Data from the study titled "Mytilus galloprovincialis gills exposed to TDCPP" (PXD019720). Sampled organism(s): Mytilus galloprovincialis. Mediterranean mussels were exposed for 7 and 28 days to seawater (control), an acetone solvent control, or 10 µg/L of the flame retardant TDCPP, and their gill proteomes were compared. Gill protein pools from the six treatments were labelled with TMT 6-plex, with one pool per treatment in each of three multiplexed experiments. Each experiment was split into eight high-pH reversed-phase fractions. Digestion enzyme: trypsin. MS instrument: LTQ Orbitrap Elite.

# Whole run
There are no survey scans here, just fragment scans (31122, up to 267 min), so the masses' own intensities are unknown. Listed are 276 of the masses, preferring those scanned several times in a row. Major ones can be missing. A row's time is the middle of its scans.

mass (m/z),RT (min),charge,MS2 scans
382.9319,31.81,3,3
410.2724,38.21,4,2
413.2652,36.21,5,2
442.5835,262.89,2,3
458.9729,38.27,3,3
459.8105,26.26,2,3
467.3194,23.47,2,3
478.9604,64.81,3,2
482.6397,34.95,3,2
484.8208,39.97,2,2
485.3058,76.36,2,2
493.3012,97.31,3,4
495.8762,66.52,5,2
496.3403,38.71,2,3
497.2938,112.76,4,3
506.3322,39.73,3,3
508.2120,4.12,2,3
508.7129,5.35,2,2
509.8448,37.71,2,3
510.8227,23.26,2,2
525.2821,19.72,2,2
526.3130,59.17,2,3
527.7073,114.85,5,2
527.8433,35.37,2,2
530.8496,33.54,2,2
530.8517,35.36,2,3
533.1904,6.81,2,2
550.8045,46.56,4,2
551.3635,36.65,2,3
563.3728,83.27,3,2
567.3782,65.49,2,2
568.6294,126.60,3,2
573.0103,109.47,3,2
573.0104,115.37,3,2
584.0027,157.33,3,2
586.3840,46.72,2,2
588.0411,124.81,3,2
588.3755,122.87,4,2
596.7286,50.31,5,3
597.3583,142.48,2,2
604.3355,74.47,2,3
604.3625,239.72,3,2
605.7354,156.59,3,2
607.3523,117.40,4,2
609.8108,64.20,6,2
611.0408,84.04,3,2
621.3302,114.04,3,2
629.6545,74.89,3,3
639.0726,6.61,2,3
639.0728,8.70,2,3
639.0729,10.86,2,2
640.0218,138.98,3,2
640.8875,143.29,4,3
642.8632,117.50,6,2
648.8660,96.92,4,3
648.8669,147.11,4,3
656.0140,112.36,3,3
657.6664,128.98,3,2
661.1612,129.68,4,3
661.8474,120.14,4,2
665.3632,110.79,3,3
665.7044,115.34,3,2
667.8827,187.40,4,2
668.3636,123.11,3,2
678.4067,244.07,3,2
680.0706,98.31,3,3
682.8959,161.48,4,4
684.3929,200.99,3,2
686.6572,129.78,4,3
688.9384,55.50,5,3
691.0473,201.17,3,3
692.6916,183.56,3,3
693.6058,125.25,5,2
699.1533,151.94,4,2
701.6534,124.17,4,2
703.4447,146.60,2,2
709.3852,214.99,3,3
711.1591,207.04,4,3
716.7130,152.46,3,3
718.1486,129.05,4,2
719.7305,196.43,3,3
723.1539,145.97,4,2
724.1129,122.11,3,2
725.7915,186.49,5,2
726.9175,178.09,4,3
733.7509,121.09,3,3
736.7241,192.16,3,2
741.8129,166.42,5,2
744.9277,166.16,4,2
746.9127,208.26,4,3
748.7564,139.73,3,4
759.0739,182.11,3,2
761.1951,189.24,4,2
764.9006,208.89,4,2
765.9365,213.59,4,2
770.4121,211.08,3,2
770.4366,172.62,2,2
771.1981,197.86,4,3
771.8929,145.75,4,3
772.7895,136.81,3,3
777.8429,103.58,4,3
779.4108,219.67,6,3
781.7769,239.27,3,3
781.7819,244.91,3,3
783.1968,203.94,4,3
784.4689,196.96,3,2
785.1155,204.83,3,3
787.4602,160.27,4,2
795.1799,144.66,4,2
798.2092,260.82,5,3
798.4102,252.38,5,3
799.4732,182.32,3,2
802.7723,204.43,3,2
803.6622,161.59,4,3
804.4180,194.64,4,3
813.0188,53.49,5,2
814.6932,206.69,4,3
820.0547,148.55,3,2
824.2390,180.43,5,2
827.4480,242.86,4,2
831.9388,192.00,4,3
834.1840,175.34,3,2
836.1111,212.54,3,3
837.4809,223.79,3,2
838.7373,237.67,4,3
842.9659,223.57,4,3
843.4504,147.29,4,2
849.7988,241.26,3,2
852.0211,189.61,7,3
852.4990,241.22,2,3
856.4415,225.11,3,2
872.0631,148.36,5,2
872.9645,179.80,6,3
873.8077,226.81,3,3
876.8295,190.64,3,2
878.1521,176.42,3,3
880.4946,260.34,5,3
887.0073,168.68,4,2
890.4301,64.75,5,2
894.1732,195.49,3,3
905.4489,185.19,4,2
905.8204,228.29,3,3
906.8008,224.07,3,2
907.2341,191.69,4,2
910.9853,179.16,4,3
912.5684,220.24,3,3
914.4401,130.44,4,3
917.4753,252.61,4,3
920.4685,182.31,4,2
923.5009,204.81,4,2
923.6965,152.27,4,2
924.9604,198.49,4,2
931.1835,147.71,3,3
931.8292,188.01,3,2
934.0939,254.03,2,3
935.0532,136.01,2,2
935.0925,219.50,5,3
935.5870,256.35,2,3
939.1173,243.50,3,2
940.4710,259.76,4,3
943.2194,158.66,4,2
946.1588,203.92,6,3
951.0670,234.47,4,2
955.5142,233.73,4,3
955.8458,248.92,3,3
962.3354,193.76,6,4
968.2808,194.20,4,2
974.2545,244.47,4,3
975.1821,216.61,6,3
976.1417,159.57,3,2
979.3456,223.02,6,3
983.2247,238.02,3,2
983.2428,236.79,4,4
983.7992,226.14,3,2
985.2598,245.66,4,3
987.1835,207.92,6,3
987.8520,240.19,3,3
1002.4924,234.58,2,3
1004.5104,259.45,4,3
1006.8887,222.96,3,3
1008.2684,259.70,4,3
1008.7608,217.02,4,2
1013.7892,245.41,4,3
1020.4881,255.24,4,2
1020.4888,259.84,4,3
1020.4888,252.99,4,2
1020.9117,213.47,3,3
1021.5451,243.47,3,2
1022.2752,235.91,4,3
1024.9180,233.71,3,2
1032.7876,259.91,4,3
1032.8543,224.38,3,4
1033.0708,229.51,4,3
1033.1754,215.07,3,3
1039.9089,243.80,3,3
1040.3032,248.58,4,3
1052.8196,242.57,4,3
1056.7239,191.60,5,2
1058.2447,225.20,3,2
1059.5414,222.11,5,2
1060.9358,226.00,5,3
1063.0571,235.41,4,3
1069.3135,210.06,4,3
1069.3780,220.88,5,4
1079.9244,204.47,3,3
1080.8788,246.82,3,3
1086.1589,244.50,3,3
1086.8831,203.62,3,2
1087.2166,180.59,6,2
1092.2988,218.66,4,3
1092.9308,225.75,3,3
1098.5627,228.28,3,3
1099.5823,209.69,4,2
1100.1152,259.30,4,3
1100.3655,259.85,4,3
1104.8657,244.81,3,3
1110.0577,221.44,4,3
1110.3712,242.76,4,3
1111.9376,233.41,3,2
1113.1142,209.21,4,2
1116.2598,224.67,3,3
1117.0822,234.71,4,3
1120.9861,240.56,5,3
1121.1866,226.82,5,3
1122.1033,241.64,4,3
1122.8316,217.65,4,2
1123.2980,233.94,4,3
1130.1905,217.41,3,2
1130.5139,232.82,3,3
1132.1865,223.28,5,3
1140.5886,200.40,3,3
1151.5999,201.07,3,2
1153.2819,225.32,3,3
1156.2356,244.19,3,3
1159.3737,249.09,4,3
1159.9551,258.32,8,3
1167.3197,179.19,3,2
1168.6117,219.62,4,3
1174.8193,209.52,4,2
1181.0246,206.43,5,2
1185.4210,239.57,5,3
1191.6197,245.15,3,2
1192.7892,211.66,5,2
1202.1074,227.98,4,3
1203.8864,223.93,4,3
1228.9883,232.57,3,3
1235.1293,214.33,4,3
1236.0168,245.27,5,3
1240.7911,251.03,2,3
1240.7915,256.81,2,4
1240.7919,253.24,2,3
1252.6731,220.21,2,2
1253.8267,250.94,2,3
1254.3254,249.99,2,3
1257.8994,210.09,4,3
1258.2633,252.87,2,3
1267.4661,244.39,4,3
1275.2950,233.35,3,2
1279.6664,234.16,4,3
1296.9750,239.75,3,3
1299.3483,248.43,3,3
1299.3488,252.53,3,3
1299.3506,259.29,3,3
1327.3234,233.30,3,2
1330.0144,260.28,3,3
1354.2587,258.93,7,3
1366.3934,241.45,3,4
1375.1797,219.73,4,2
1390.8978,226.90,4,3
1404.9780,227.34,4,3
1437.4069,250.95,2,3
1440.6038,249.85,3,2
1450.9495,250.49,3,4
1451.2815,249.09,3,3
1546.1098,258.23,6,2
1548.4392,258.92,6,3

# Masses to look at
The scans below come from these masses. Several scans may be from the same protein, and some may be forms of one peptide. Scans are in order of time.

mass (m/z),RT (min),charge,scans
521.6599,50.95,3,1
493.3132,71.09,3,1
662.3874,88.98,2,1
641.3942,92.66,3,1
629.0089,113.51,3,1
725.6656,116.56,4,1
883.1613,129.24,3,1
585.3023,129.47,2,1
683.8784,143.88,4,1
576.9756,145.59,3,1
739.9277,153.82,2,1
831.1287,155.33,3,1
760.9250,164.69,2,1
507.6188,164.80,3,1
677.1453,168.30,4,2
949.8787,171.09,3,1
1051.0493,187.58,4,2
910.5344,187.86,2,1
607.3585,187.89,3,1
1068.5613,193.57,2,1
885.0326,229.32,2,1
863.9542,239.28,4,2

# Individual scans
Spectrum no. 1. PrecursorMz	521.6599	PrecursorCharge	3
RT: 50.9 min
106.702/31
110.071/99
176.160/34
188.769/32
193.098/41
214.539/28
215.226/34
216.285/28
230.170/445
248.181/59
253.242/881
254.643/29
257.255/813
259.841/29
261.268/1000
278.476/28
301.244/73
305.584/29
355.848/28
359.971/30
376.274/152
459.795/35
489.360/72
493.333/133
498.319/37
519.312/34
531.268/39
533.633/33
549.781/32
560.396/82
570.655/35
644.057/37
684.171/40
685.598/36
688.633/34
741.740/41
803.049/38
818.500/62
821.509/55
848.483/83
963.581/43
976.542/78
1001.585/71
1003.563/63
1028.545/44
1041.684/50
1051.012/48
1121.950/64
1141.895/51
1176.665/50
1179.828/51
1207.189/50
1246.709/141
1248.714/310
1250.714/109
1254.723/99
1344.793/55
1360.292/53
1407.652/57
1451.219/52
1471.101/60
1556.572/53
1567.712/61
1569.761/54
What each peak is:
mz,ion
230.170,cleaved tag
376.274,y1
489.360,y2
560.396,y3
848.483,y5
976.542,y6
Sequence: [+229.1629]-K[+229.1629]QC[+57.0215]QALK[+229.1629]
Assignment confidence: 90%
Protein: Small subunit ribosomal protein S35 (MGAL_10B045597, A0A8B6HDS1)

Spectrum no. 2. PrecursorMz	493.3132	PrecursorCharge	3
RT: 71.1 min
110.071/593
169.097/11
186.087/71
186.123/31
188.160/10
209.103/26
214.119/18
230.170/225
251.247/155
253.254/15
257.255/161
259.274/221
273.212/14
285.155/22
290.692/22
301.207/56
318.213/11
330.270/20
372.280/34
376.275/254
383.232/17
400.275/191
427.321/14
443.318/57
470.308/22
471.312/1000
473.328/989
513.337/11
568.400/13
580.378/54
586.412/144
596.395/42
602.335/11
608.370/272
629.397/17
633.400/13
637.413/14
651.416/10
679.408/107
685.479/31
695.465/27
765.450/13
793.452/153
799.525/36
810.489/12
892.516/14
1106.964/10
What each peak is:
mz,ion
110.071,imm. H
186.087,internal AN
186.123,internal NV-CO
209.103,internal AH
214.119,internal NV
230.170,cleaved tag
273.212,a1
285.155,internal ANV
301.207,b1
372.280,a2
376.275,y1
400.275,b2
443.318,a3
471.312,b3
473.328,y2
568.400,y3-H2O
580.378,a4
586.412,y3
608.370,b4
651.416,a5
679.408,b5
685.479,y4
793.452,b6
799.525,y5
892.516,b7
Sequence: [+229.1629]-AVAHANVLPK[+229.1629]
Assignment confidence: 99%
Protein: Sperm-associated antigen 6 (MGAL_10B072896, A0A8B6GL71)

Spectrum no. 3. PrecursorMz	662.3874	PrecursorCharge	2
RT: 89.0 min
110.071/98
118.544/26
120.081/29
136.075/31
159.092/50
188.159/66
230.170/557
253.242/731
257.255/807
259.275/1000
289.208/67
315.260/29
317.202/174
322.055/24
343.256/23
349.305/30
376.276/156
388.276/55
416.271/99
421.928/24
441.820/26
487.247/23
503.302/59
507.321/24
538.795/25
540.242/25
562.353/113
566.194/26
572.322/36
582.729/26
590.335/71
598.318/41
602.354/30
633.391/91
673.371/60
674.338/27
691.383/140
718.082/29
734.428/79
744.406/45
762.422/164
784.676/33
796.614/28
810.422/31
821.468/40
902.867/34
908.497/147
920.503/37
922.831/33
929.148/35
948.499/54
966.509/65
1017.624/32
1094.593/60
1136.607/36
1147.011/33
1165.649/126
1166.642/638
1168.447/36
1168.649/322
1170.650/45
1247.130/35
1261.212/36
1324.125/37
What each peak is:
mz,ion
159.092,imm. W
230.170,cleaved tag
289.208,a1
317.202,b1
376.276,y1
388.276,a2
416.271,b2
503.302,b3
562.353,y2
572.322,b4-H2O
590.335,b4
633.391,y3
673.371,b5-H2O
691.383,b5
734.428,a6
744.406,b6-H2O
762.422,b6
821.468,y5
908.497,y6
920.503,a7
948.499,b7
Sequence: [+229.1629]-SVSSTAWK[+229.1629]
Assignment confidence: 99%
Protein: ALMS motif domain-containing protein (MGAL_10B066183, A0A8B6FYH3)

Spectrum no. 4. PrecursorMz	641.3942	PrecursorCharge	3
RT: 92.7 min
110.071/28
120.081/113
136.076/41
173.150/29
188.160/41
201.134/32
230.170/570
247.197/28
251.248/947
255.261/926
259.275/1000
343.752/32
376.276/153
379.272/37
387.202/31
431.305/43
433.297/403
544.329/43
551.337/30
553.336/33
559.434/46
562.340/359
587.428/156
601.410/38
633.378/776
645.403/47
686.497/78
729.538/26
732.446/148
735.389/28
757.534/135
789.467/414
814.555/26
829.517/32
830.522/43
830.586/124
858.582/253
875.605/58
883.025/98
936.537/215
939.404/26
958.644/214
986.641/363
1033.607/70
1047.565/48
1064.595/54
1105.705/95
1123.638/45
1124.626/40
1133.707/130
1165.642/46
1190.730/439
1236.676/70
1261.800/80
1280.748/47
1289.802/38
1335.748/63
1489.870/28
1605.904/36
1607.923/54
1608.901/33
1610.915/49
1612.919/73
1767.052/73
What each peak is:
mz,ion
120.081,imm. F
230.170,cleaved tag
343.752,b2^2
376.276,y1
379.272,b3^2
433.297,y2
544.329,y3-H2O
559.434,a1
562.340,y3
587.428,b1
633.378,y4
645.403,b8^2
686.497,b2
729.538,a3
732.446,y5
757.534,b3
789.467,y6
830.586,a4
858.582,b4
936.537,y7
958.644,a5
986.641,b5
1047.565,y8-NH3
1064.595,y8
1133.707,b6
1165.642,y9
1190.730,b7
1236.676,y10
1261.800,a8
1289.802,b8
1335.748,y11
1489.870,b10
Sequence: [+229.1629]-K[+229.1629]VATQFGVAEGK[+229.1629]
Assignment confidence: 99%
Protein: ATP synthase-coupling factor 6, mitochondrial (MGAL_10B092373A, A0A8B6GBE6)

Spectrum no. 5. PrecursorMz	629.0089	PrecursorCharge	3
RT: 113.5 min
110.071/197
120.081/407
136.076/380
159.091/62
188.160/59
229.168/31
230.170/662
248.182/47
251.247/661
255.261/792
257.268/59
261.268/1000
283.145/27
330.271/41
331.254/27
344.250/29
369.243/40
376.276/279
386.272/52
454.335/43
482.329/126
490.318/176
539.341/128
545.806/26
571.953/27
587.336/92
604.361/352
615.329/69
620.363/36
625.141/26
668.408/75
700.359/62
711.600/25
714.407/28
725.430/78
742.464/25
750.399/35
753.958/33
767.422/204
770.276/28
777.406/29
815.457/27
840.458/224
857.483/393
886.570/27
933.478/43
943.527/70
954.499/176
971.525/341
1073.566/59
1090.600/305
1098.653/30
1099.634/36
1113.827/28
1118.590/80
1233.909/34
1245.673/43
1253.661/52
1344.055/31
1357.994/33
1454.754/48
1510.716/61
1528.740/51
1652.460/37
What each peak is:
mz,ion
120.081,imm. F
136.076,imm. Y
159.091,imm. W
230.170,cleaved tag
376.276,y1
386.272,b1
482.329,b2-NH3
490.318,y2
587.336,y3-NH3
604.361,y3
668.408,b3-NH3
725.430,b4-NH3
750.399,y4-NH3
767.422,y4
840.458,b5-NH3
857.483,b5
943.527,a6
954.499,b6-NH3
971.525,b6
1090.600,a7
1118.590,b7
Sequence: [+229.1629]-RLWGDNFYNNK[+229.1629]
Assignment confidence: 99%
Protein: Elongation factor 2 (MGAL_10B026869, A0A8B6EYD8)

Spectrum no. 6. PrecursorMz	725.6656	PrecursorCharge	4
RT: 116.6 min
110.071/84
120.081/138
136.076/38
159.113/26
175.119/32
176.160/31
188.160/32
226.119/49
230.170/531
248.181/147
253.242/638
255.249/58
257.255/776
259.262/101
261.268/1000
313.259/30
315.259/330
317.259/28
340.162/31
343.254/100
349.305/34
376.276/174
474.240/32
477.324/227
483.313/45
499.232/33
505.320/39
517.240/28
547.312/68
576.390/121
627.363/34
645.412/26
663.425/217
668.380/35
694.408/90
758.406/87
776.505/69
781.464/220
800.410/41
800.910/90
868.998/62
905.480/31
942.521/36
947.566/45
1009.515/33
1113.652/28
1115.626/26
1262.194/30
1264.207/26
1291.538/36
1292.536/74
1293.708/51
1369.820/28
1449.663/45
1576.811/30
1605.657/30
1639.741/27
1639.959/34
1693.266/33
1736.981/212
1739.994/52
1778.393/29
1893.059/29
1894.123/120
What each peak is:
mz,ion
120.081,imm. F
136.076,imm. Y
230.170,cleaved tag
315.259,a1
343.254,b1
376.276,y1
483.313,b3-CH4SO
505.320,y2
547.312,b3
668.380,y3
694.408,b5-CH4SO
758.406,b5
781.464,y4
905.480,b6
942.521,b7-CH4SO
947.566,y10^2
1894.123,y10
Sequence: [+229.1629]-IM[+15.9949]GPNFTPGK[+229.1629]K[+229.1629]EDLYEK[+229.1629]
Assignment confidence: 99%
Protein: Elongation factor 2 (MGAL_10B026869, A0A8B6EYD8)

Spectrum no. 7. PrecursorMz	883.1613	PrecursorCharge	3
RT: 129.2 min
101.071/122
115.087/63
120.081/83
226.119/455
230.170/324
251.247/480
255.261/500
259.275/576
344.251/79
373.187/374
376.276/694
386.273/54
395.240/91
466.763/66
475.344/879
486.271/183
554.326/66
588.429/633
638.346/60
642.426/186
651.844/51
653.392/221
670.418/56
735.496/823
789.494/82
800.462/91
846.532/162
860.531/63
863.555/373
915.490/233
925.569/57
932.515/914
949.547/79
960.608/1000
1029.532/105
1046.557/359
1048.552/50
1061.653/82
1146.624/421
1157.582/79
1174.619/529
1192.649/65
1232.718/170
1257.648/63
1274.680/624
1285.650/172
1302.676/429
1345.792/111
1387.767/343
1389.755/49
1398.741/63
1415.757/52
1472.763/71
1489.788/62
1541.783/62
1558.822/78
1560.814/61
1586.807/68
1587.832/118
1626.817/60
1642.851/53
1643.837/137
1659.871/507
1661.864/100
What each peak is:
mz,ion
101.071,imm. Q
120.081,imm. F
226.119,internal PQ
230.170,cleaved tag
373.187,internal PQF
376.276,y1
386.273,b1
466.763,b6^2
475.344,y2
486.271,internal PQFI
554.326,b3-NH3
588.429,y3
642.426,a4
651.844,b9^2
653.392,b4-NH3
670.418,b4
735.496,y4
800.462,b5-NH3
846.532,y5-NH3
863.555,y5
915.490,b6-NH3
932.515,b6
960.608,y6
1029.532,b7-NH3
1046.557,b7
1061.653,y7
1146.624,a8
1157.582,b8-NH3
1174.619,b8
1232.718,y9
1274.680,a9
1285.650,b9-NH3
1302.676,b9
1345.792,y10
1387.767,a10
1398.741,b10-NH3
1415.757,b10
Sequence: [+229.1629]-RGQVFDNQQIGNTPQFIVK[+229.1629]
Assignment confidence: 99%
Protein: Elongation factor 2 (MGAL_10B026869, A0A8B6EYD8)

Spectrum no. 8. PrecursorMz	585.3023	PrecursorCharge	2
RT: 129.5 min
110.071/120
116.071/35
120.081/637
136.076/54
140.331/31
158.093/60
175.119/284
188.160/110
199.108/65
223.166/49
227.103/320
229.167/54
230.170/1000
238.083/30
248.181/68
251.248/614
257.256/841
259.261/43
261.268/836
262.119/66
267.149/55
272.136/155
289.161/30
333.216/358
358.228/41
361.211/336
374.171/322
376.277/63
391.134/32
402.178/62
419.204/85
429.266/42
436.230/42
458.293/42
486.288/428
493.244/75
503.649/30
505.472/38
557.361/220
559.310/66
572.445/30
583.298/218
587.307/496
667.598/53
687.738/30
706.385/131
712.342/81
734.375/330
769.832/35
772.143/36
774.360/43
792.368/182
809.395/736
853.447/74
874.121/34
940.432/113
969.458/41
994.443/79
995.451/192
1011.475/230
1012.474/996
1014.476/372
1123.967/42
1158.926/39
What each peak is:
mz,ion
120.081,imm. F
158.093,y1-NH3
175.119,y1
230.170,cleaved tag
272.136,y2-NH3
289.161,y2
333.216,a1
361.211,b1
374.171,internal PEF
419.204,y3-NH3
436.230,y3
559.310,a3
583.298,y4
587.307,b3
706.385,a4
712.342,y5
734.375,b4
792.368,y6-NH3
809.395,y6
Sequence: [+229.1629]-MPEFFNR
Assignment confidence: 99%
Protein: Argininosuccinate synthase (MGAL_10B048083, A0A8B6HSX4)

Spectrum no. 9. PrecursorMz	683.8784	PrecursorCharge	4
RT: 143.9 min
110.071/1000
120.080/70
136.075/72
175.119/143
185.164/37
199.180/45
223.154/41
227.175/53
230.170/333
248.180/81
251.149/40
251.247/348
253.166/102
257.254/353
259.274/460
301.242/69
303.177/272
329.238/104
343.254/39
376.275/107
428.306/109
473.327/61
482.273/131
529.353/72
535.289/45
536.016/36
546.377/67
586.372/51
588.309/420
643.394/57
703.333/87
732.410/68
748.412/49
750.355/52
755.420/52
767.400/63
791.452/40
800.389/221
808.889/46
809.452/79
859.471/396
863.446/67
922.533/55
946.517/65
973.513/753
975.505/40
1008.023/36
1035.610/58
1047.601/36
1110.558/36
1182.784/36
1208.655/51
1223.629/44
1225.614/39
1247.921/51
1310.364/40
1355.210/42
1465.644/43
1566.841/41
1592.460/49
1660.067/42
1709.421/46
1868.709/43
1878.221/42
What each peak is:
mz,ion
110.071,imm. H
175.119,y1
199.180,internal LI-CO
223.154,internal HL-CO
227.175,internal LI
230.170,cleaved tag
251.149,internal HL
301.242,a1
303.177,y3
329.238,b1
428.306,b2
482.273,internal DLRP
529.353,b3
535.289,y10^2
586.372,b4
588.309,y6
643.394,b5
703.333,y7
755.420,y14^2
800.389,y8
859.471,b7
973.513,b8
Sequence: [+229.1629]-VVTGGTDNHLILVDLRPN[+0.9840]GIDGAR
Assignment confidence: 99%
Protein: Glycine hydroxymethyltransferase (MGAL_10B065489, A0A8B6D9L9)

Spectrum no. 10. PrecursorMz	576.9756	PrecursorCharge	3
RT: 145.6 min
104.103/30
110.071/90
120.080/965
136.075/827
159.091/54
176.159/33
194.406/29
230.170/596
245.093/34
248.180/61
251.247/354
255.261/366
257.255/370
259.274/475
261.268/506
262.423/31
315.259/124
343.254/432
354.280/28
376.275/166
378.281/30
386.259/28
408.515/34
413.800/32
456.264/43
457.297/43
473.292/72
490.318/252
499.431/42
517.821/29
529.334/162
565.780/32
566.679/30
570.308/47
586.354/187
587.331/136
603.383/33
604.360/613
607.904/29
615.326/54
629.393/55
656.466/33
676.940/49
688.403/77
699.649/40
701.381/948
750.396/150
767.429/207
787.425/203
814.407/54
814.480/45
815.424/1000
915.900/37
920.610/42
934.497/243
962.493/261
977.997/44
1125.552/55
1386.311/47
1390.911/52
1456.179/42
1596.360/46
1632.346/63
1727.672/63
Relative to scan 5, this peptide measures about 156.10 Da lighter. The peaks in common include scan 5's y1, y2, y3 and y4. Moved by the same mass: scan 5's b5 to 701.381 (b4 here), b6 to 815.424 (b5 here), b7 to 962.493 (b6 here).
What each peak is:
mz,ion
120.080,imm. F
136.075,imm. Y
159.091,imm. W
230.170,cleaved tag
315.259,a1
343.254,b1
376.275,y1
473.292,y2-NH3
490.318,y2
529.334,b2
586.354,b3
587.331,y3-NH3
604.360,y3
701.381,b4
750.396,y4-NH3
767.429,y4
787.425,a5
815.424,b5
934.497,a6
962.493,b6
1125.552,b7
Sequence: [+229.1629]-LWGDNFYNNK[+229.1629]
Assignment confidence: 99%
Protein: Elongation factor 2 (MGAL_10B026869, A0A8B6EYD8)

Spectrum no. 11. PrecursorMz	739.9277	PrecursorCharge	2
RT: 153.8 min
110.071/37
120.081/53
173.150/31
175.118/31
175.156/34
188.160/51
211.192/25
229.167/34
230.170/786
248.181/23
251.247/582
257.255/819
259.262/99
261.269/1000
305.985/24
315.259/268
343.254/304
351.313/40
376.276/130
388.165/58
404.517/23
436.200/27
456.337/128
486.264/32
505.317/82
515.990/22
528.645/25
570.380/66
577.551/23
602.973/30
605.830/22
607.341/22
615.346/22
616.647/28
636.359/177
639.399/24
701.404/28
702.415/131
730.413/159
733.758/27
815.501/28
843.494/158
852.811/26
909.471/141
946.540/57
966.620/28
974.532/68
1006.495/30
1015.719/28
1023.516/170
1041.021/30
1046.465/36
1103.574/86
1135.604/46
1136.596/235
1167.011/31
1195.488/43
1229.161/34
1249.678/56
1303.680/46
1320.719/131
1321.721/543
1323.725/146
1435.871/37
What each peak is:
mz,ion
230.170,cleaved tag
315.259,a1
343.254,b1
376.276,y1
388.165,internal LNC[+57.0215]
456.337,b2
505.317,y2
570.380,b3
636.359,y3
702.415,a4
730.413,b4
815.501,a5
843.494,b5
909.471,y5
946.540,a6
974.532,b6
1006.495,y6-NH3
1023.516,y6
1103.574,b7
1136.596,y7
Sequence: [+229.1629]-ILNC[+57.0215]LMEK[+229.1629]
Assignment confidence: 99%
Protein: Golgi apparatus protein 1 (MGAL_10B091160, A0A8B6HJY5)

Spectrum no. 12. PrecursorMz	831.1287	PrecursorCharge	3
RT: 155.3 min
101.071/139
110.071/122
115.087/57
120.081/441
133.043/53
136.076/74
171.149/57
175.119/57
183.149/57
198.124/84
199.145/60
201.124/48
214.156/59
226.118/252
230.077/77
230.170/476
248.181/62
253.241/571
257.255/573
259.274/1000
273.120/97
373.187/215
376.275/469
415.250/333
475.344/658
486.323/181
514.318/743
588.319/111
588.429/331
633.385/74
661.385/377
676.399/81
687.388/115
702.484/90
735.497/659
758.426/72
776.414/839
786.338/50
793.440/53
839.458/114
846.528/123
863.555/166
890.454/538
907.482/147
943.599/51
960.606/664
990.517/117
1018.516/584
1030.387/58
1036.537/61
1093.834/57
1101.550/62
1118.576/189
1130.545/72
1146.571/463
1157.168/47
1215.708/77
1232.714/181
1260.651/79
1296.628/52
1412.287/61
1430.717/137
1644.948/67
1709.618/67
Compared with scan 7, this peptide measures about 156.10 Da lighter. The peaks in common include scan 7's y1, y2, y3, y4, y5, y6 and y9. Moved by the same mass: that scan's b4 to 514.318 (b3 here), b6 to 776.414 (b5 here), b7 to 890.454 (b6 here), b8 to 1018.516 (b7 here), b9 to 1146.571 (b8 here).
What each peak is:
mz,ion
101.071,imm. Q
120.081,imm. F
198.124,internal PQ-CO
226.118,internal PQ
230.077,internal DN
230.170,cleaved tag
273.120,internal GNT
373.187,internal PQF
376.275,y1
415.250,b2
475.344,y2
486.323,a3
514.318,b3
588.429,y3
661.385,b4
735.497,y4
776.414,b5
846.528,y5-NH3
863.555,y5
890.454,b6
907.482,y14-NH3^2
960.606,y6
990.517,a7
1018.516,b7
1118.576,a8
1146.571,b8
1232.714,y9
1430.717,b11
Sequence: [+229.1629]-GQVFDNQQIGNTPQFIVK[+229.1629]
Assignment confidence: 99%
Protein: Elongation factor 2 (MGAL_10B026869, A0A8B6EYD8)

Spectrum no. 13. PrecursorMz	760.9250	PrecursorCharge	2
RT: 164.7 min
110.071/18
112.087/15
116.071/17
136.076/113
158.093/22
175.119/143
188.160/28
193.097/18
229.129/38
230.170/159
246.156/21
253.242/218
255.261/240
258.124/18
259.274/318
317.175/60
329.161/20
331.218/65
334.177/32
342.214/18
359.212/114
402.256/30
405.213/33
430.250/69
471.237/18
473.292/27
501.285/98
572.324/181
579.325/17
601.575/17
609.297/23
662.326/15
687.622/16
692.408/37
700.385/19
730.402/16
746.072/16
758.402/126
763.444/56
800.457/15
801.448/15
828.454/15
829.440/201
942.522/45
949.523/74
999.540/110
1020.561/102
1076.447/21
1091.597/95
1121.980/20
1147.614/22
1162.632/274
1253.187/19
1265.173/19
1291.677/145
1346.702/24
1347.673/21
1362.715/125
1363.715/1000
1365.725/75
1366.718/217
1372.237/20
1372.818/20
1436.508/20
What each peak is:
mz,ion
112.087,imm. R-NH3
136.076,imm. Y
158.093,y1-NH3
175.119,y1
229.129,y2-NH3
230.170,cleaved tag
246.156,y2
329.161,internal AAW
331.218,a1
334.177,internal LGY
342.214,y3-NH3
359.212,b1
402.256,a2
405.213,internal ALGY
430.250,b2
473.292,a3
501.285,b3
572.324,b4
579.325,y5
692.408,y6
730.402,a5
758.402,b5
763.444,y7
801.448,a6
829.440,b6
942.522,b7
949.523,y8
999.540,b8
1020.561,y9
1091.597,y10
Sequence: [+229.1629]-EAAAWALGYIAR
Assignment confidence: 99%
Protein: Sperm-associated antigen 6 (MGAL_10B072896, A0A8B6GL71)

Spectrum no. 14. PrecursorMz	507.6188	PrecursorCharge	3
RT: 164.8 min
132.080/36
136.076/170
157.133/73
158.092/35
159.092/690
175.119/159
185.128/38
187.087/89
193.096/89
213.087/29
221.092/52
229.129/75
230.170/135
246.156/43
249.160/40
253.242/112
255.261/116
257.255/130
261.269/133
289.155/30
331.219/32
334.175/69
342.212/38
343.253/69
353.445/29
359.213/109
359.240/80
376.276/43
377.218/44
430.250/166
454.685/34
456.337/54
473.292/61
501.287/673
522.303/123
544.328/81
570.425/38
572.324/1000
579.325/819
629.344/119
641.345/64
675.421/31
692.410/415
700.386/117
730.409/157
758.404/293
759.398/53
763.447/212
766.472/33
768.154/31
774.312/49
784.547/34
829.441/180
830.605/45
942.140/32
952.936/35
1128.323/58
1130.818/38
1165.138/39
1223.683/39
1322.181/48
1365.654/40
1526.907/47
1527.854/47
Same neutral mass as scan 13, at another charge and at about the same time. The peaks in common include scan 13's b4, b5, b6, y1, y2, y5, y6 and y7.
What each peak is:
mz,ion
136.076,imm. Y
157.133,internal AL-CO
158.092,y1-NH3
159.092,imm. W
175.119,y1
185.128,internal AL
193.096,internal GY-CO
221.092,internal GY
229.129,y2-NH3
230.170,cleaved tag
246.156,y2
331.219,a1
334.175,internal LGY
342.212,y3-NH3
359.213,b1
359.240,y3
430.250,b2
473.292,a3
501.287,b3
522.303,y4
544.328,a4
572.324,b4
579.325,y5
692.410,y6
730.409,a5
758.404,b5
763.447,y7
829.441,b6
Sequence: [+229.1629]-EAAAWALGYIAR
Assignment confidence: 99%
Protein: Sperm-associated antigen 6 (MGAL_10B072896, A0A8B6GL71)

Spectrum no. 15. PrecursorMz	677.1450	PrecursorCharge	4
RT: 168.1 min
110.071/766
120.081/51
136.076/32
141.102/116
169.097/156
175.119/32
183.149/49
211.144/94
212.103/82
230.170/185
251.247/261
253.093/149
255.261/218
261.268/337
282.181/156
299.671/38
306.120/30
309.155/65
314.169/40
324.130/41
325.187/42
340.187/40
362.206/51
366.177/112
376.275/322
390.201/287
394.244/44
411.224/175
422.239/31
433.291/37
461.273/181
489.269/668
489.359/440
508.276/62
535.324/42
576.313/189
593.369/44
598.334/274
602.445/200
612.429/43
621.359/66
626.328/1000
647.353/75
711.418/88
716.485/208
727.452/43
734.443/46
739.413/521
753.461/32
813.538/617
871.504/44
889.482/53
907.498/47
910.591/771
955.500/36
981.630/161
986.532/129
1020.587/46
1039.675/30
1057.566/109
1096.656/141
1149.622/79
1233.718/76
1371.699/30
What each peak is:
mz,ion
110.071,imm. H
141.102,internal PA-CO
169.097,internal PA
183.149,internal LP-CO
211.144,internal LP
212.103,internal PN
230.170,cleaved tag
253.093,internal HD
282.181,internal LPA
309.155,internal PPN
314.169,internal ALE
324.130,internal HDA
325.187,internal PNI
340.187,internal LEP
362.206,a1
366.177,internal LHD
376.275,y1
390.201,b1
411.224,internal PALE
422.239,internal PPNI
461.273,a2
489.269,b2
489.359,y2
508.276,internal PALEP
535.324,internal PPNIL
576.313,internal PLLHD
598.334,a3
602.445,y3
621.359,internal PALEPL
626.328,b3
647.353,internal PLLHDA
711.418,a4
716.485,y4
739.413,b4
813.538,y5
907.498,b6
910.591,y6
981.630,y7
986.532,b16-H2O^2
1020.587,b7
1096.656,y8
1149.622,b8
1233.718,y9
Sequence: [+229.1629]-C[+57.0215]VHLPALEPLLHDAPPNILK[+229.1629]
Assignment confidence: 99%
Protein: Sperm-associated antigen 6 (MGAL_10B072896, A0A8B6GL71)

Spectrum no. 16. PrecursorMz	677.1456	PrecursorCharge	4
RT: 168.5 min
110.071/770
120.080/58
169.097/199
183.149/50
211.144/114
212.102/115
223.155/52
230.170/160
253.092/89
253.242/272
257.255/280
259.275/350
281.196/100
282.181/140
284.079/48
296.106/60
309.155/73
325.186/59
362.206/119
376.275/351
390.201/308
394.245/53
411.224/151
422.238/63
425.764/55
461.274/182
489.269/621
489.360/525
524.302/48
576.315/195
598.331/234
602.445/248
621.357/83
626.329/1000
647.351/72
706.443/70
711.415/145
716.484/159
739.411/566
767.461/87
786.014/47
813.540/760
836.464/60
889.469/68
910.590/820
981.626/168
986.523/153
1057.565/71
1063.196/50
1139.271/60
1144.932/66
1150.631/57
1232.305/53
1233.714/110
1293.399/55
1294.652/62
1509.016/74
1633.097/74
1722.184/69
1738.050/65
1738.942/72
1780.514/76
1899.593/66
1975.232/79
The same precursor as scan 15 and at about the same time. The peaks in common include scan 15's y1, y2, y3, y4, y5, y6, y7 and y9.
What each peak is:
mz,ion
110.071,imm. H
169.097,internal PA
183.149,internal LP-CO
211.144,internal LP
212.102,internal PN
230.170,cleaved tag
253.092,internal HD
282.181,internal LPA
309.155,internal PPN
325.186,internal PNI
362.206,a1
376.275,y1
390.201,b1
411.224,internal PALE
422.238,internal PPNI
461.274,a2
489.269,b2
489.360,y2
576.315,internal PLLHD
598.331,a3
602.445,y3
621.357,internal PALEPL
626.329,b3
647.351,internal PLLHDA
711.415,a4
716.484,y4
739.411,b4
813.540,y5
836.464,b5
910.590,y6
981.626,y7
1233.714,y9
Sequence: [+229.1629]-C[+57.0215]VHLPALEPLLHDAPPNILK[+229.1629]
Assignment confidence: 99%
Protein: Sperm-associated antigen 6 (MGAL_10B072896, A0A8B6GL71)

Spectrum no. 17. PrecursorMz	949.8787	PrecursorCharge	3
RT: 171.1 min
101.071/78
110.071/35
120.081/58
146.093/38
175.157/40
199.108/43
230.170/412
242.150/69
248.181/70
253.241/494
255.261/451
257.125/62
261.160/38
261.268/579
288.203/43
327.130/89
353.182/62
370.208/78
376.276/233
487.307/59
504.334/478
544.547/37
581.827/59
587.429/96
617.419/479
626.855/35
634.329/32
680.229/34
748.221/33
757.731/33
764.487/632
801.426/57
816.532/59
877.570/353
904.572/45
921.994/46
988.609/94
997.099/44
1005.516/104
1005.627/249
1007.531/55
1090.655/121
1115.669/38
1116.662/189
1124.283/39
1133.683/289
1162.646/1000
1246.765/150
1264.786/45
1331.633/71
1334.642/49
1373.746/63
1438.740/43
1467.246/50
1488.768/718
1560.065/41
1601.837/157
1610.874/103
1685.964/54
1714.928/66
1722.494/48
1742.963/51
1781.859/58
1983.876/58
What each peak is:
mz,ion
101.071,imm. Q
120.081,imm. F
230.170,cleaved tag
242.150,internal IQ
257.125,internal QQ
261.160,internal LF
327.130,internal DPN
370.208,internal IQQ
376.276,y1
487.307,y2-NH3
504.334,y2
581.827,b7^2
587.429,b1
617.419,y3
764.487,y4
801.426,b11^2
816.532,b3
877.570,y5
921.994,b13^2
988.609,y6-NH3
1005.627,y6
1007.531,y16-H2O^2
1116.662,y7-NH3
1133.683,y7
1162.646,b7
1246.765,y8
1373.746,b9
1488.768,b10
1601.837,b11
1685.964,y12
1714.928,b12
Sequence: [+229.1629]-K[+229.1629]QTSSGDPNDLIQQLFIQK[+229.1629]
Assignment confidence: 99%
Protein: ATP synthase-coupling factor 6, mitochondrial (MGAL_10B092373A, A0A8B6GBE6)

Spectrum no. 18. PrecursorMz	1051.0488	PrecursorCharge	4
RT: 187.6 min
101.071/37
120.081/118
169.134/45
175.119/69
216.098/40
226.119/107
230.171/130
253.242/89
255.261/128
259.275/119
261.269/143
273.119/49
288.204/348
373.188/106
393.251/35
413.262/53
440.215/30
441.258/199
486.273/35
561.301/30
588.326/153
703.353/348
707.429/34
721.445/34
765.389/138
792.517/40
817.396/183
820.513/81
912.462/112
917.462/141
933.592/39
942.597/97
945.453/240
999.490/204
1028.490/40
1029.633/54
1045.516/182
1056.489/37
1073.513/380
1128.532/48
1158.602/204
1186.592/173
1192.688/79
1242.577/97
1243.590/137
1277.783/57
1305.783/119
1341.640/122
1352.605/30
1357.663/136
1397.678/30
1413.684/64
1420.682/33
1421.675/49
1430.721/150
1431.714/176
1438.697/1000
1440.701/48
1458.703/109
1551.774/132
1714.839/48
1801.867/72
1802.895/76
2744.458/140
What each peak is:
mz,ion
101.071,imm. Q
120.081,imm. F
175.119,y1
216.098,internal NT
226.119,internal PQ
230.171,cleaved tag
273.119,internal GNT
288.204,y2
373.188,internal PQF
413.262,a4
440.215,internal PVNE
441.258,b4
486.273,internal PQFI
561.301,y5
588.326,b5
703.353,b6
707.429,internal VK[+229.1629]SY
721.445,internal K[+229.1629]SYL
765.389,y7
817.396,b7
912.462,y8
917.462,a8
942.597,internal PQFIVK[+229.1629]
945.453,b8
999.490,y9
1045.516,a9
1056.489,b9-NH3
1073.513,b9
1128.532,y10
1158.602,a10
1186.592,b10
1242.577,y11
1243.590,y11+i
1341.640,y12
1357.663,b12
1420.682,y13-H2O
1421.675,y13-NH3
1430.721,a13
1431.714,a13+i
1438.697,y13
1440.701,b13-H2O
1458.703,b13
1551.774,y14
1714.839,y15
1801.867,y16
Sequence: RGQVFDNQQIGNTPQFIVK[+229.1629]SYLPVNESFGFTGDLR
Assignment confidence: 99%
Protein: Elongation factor 2 (MGAL_10B026869, A0A8B6EYD8)

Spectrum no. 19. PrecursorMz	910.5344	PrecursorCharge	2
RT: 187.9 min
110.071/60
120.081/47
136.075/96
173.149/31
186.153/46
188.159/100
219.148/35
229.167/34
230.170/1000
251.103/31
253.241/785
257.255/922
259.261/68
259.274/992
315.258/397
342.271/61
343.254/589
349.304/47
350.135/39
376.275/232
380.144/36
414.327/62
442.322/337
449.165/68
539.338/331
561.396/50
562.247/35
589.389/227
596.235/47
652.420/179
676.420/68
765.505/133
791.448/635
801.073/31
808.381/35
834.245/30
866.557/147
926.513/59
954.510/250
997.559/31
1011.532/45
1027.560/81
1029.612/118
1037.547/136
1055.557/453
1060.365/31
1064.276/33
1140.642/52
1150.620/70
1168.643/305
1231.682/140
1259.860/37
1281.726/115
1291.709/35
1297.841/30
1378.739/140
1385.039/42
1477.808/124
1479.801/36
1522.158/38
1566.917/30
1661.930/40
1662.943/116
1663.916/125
What each peak is:
mz,ion
120.081,imm. F
136.075,imm. Y
230.170,cleaved tag
315.258,a1
343.254,b1
350.135,internal FSD
376.275,y1
380.144,internal DYT
414.327,a2
442.322,b2
539.338,y2
561.396,a3
589.389,b3
652.420,y3
676.420,b4
765.505,y4
791.448,b5
866.557,y5
926.513,a6
954.510,b6
1027.560,a7
1029.612,y6
1037.547,b7-H2O
1055.557,b7
1140.642,a8
1168.643,b8
1231.682,y8
1281.726,b9
1378.739,y9
1477.808,y10
Sequence: [+229.1629]-IVFSDYTLIYK[+229.1629]
Assignment confidence: 99%
Protein: Golgi apparatus protein 1 (MGAL_10B091160, A0A8B6HJY5)

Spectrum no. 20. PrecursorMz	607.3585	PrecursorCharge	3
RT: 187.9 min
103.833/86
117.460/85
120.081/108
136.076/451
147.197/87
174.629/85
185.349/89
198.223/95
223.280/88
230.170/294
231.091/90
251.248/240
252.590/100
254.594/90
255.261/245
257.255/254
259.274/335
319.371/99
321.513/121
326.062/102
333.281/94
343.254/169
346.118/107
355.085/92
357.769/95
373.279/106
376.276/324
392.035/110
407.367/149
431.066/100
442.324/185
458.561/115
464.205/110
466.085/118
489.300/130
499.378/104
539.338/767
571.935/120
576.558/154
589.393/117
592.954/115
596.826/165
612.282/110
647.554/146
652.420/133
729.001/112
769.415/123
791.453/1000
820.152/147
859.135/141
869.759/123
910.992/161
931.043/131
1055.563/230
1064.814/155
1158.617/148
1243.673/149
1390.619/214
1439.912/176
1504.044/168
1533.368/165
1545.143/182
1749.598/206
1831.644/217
The same neutral mass as scan 19, at another charge and at about the same time. Recurring here: scan 19's b1, b2, b3, b5, b7, y1, y2 and y3.
What each peak is:
mz,ion
120.081,imm. F
136.076,imm. Y
230.170,cleaved tag
343.254,b1
376.276,y1
442.324,b2
539.338,y2
589.393,b3
652.420,y3
791.453,b5
1055.563,b7
Sequence: [+229.1629]-IVFSDYTLIYK[+229.1629]
Assignment confidence: 99%
Protein: Golgi apparatus protein 1 (MGAL_10B091160, A0A8B6HJY5)

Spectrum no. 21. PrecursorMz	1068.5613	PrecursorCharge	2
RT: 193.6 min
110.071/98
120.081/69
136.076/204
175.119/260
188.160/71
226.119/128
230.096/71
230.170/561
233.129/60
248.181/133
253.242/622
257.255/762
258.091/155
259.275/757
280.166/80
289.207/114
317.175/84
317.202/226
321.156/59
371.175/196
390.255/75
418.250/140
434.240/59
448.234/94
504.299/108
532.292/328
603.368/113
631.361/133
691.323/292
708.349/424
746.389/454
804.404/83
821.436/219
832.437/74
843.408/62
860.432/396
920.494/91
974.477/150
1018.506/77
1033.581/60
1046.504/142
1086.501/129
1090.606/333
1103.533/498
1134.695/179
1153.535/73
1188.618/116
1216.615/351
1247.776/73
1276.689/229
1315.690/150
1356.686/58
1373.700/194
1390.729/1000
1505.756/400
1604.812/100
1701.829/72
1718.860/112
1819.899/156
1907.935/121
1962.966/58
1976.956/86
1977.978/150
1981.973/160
What each peak is:
mz,ion
136.076,imm. Y
175.119,y1
230.096,internal PC[+57.0215]-CO
230.170,cleaved tag
258.091,internal PC[+57.0215]
289.207,a1
317.202,b1
321.156,y2-NH3
371.175,internal LPC[+57.0215]
390.255,a2
418.250,b2
434.240,y3-NH3
504.299,a3
532.292,b3
603.368,a4
631.361,b4
691.323,y5-NH3
708.349,y5
746.389,b5
804.404,y6-NH3
821.436,y6
832.437,a6
843.408,b6-NH3
860.432,b6
920.494,y7
1033.581,y8
1046.504,b7
1086.501,b8-NH3
1090.606,y9
1103.533,b8
1188.618,a9
1216.615,b9
1276.689,y10
1315.690,b10
1373.700,y11-NH3
1390.729,y11
1505.756,y12
1604.812,y13
1701.829,y14-NH3
1718.860,y14
1819.899,y15
Sequence: [+229.1629]-STNVDNWGLVLPC[+57.0215]LYR
Assignment confidence: 99%
Protein: Golgi apparatus protein 1 (MGAL_10B091160, A0A8B6HJY5)

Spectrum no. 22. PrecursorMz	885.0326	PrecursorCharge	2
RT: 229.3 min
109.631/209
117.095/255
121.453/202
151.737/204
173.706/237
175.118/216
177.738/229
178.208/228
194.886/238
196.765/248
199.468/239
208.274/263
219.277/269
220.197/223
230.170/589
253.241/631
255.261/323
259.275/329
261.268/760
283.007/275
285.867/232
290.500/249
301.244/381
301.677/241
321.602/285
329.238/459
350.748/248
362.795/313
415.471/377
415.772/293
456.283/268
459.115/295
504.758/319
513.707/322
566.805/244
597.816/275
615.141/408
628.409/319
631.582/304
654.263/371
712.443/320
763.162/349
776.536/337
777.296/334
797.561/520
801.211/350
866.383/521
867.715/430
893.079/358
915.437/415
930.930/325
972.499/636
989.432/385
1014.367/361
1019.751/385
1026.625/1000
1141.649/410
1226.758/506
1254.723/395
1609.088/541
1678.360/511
What each peak is:
mz,ion
175.118,y1
230.170,cleaved tag
301.244,a1
329.238,b1
628.409,b3
797.561,y7
972.499,b7
1026.625,y10
1141.649,y11
1254.723,y12
Sequence: [+229.1629]-VWIN[+0.9840]GGDIILLGLR
Assignment confidence: 55%
Runners-up: other (prob. 45%)
Protein: Eukaryotic translation initiation factor 4C (MGAL_10B047813, A0A8B6ERN5), if the peptide is right

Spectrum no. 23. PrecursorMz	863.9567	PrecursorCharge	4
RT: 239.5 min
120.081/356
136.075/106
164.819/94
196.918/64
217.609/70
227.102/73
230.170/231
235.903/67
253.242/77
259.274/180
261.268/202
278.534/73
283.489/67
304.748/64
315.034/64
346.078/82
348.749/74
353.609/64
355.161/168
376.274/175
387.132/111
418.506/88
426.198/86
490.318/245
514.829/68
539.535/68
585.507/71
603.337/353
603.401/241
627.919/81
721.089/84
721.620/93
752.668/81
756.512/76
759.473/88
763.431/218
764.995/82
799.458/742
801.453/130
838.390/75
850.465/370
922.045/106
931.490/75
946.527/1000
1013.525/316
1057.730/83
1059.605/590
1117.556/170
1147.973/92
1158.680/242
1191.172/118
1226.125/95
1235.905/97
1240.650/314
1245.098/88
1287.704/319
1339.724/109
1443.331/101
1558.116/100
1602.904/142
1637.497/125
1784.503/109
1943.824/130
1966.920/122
What each peak is:
mz,ion
120.081,imm. F
136.075,imm. Y
227.102,internal EP
230.170,cleaved tag
355.161,internal PEQ
376.274,y1
387.132,internal C[+57.0215]PE
426.198,internal PEQA
490.318,y2
603.337,b3
603.401,y3
763.431,y4
799.458,b5
850.465,y5
946.527,b6
1013.525,y6
1059.605,b7
1158.680,b8
1240.650,y9
1287.704,b9
1339.724,y10
Sequence: [+229.1629]-IMEPVFLVEIQC[+57.0215]PEQAVGGIYSC[+57.0215]LNK[+229.1629]
Assignment confidence: 99%
Protein: Elongation factor 2 (MGAL_10B026869, A0A8B6EYD8)

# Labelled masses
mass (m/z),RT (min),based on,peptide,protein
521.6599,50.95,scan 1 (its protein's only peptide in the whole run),[+229.1629]-K[+229.1629]QC[+57.0215]QALK[+229.1629],Small subunit ribosomal protein S35 (A0A8B6HDS1) (rests on one peptide)
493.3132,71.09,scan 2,[+229.1629]-AVAHANVLPK[+229.1629],Sperm-associated antigen 6 (A0A8B6GL71)
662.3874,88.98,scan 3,[+229.1629]-SVSSTAWK[+229.1629],ALMS motif domain-containing protein (A0A8B6FYH3)
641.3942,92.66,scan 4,[+229.1629]-K[+229.1629]VATQFGVAEGK[+229.1629],"ATP synthase-coupling factor 6, mitochondrial (A0A8B6GBE6)"
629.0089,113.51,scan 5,[+229.1629]-RLWGDNFYNNK[+229.1629],Elongation factor 2 (A0A8B6EYD8)
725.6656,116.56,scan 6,[+229.1629]-IM[+15.9949]GPNFTPGK[+229.1629]K[+229.1629]EDLYEK[+229.1629],Elongation factor 2 (A0A8B6EYD8)
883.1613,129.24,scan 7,[+229.1629]-RGQVFDNQQIGNTPQFIVK[+229.1629],Elongation factor 2 (A0A8B6EYD8)
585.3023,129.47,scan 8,[+229.1629]-MPEFFNR,Argininosuccinate synthase (A0A8B6HSX4)
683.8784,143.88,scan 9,[+229.1629]-VVTGGTDNHLILVDLRPN[+0.9840]GIDGAR,Glycine hydroxymethyltransferase (A0A8B6D9L9)
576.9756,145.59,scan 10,[+229.1629]-LWGDNFYNNK[+229.1629],Elongation factor 2 (A0A8B6EYD8)
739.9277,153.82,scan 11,[+229.1629]-ILNC[+57.0215]LMEK[+229.1629],Golgi apparatus protein 1 (A0A8B6HJY5)
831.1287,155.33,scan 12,[+229.1629]-GQVFDNQQIGNTPQFIVK[+229.1629],Elongation factor 2 (A0A8B6EYD8)
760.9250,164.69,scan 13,[+229.1629]-EAAAWALGYIAR,Sperm-associated antigen 6 (A0A8B6GL71)
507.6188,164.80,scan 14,[+229.1629]-EAAAWALGYIAR,Sperm-associated antigen 6 (A0A8B6GL71)
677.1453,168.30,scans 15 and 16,[+229.1629]-C[+57.0215]VHLPALEPLLHDAPPNILK[+229.1629],Sperm-associated antigen 6 (A0A8B6GL71)
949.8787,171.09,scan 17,[+229.1629]-K[+229.1629]QTSSGDPNDLIQQLFIQK[+229.1629],"ATP synthase-coupling factor 6, mitochondrial (A0A8B6GBE6)"
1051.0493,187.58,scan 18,RGQVFDNQQIGNTPQFIVK[+229.1629]SYLPVNESFGFTGDLR,Elongation factor 2 (A0A8B6EYD8)
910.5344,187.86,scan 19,[+229.1629]-IVFSDYTLIYK[+229.1629],Golgi apparatus protein 1 (A0A8B6HJY5)
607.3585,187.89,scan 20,[+229.1629]-IVFSDYTLIYK[+229.1629],Golgi apparatus protein 1 (A0A8B6HJY5)
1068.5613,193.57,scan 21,[+229.1629]-STNVDNWGLVLPC[+57.0215]LYR,Golgi apparatus protein 1 (A0A8B6HJY5)
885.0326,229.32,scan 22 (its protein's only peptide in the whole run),[+229.1629]-VWIN[+0.9840]GGDIILLGLR (uncertain),"Eukaryotic translation initiation factor 4C (A0A8B6ERN5), if the peptide is right (rests on one peptide)"
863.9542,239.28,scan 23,[+229.1629]-IMEPVFLVEIQC[+57.0215]PEQAVGGIYSC[+57.0215]LNK[+229.1629],Elongation factor 2 (A0A8B6EYD8)

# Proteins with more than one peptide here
- Scans 2, 13, 14, 15 and 16: 3 peptides of Sperm-associated antigen 6 (MGAL_10B072896, A0A8B6GL71). These scans cover residues 143-154, 373-382 and 411-430 of its 507 residues.
- Scans 4 and 17: 2 peptides of ATP synthase-coupling factor 6, mitochondrial (MGAL_10B092373A, A0A8B6GBE6). These scans cover residues 31-49 and 81-92 of its 105 residues.
- Scans 5, 6, 7, 10, 12, 18 and 23: 7 peptides of Elongation factor 2 (MGAL_10B026869, A0A8B6EYD8). These scans cover residues 248-258, 413-429, 724-749 and 751-785 of its 842 residues.
- Scans 11, 19, 20 and 21: 3 peptides of Golgi apparatus protein 1 (MGAL_10B091160, A0A8B6HJY5). These scans cover residues 226-236, 527-534 and 588-603 of its 1202 residues.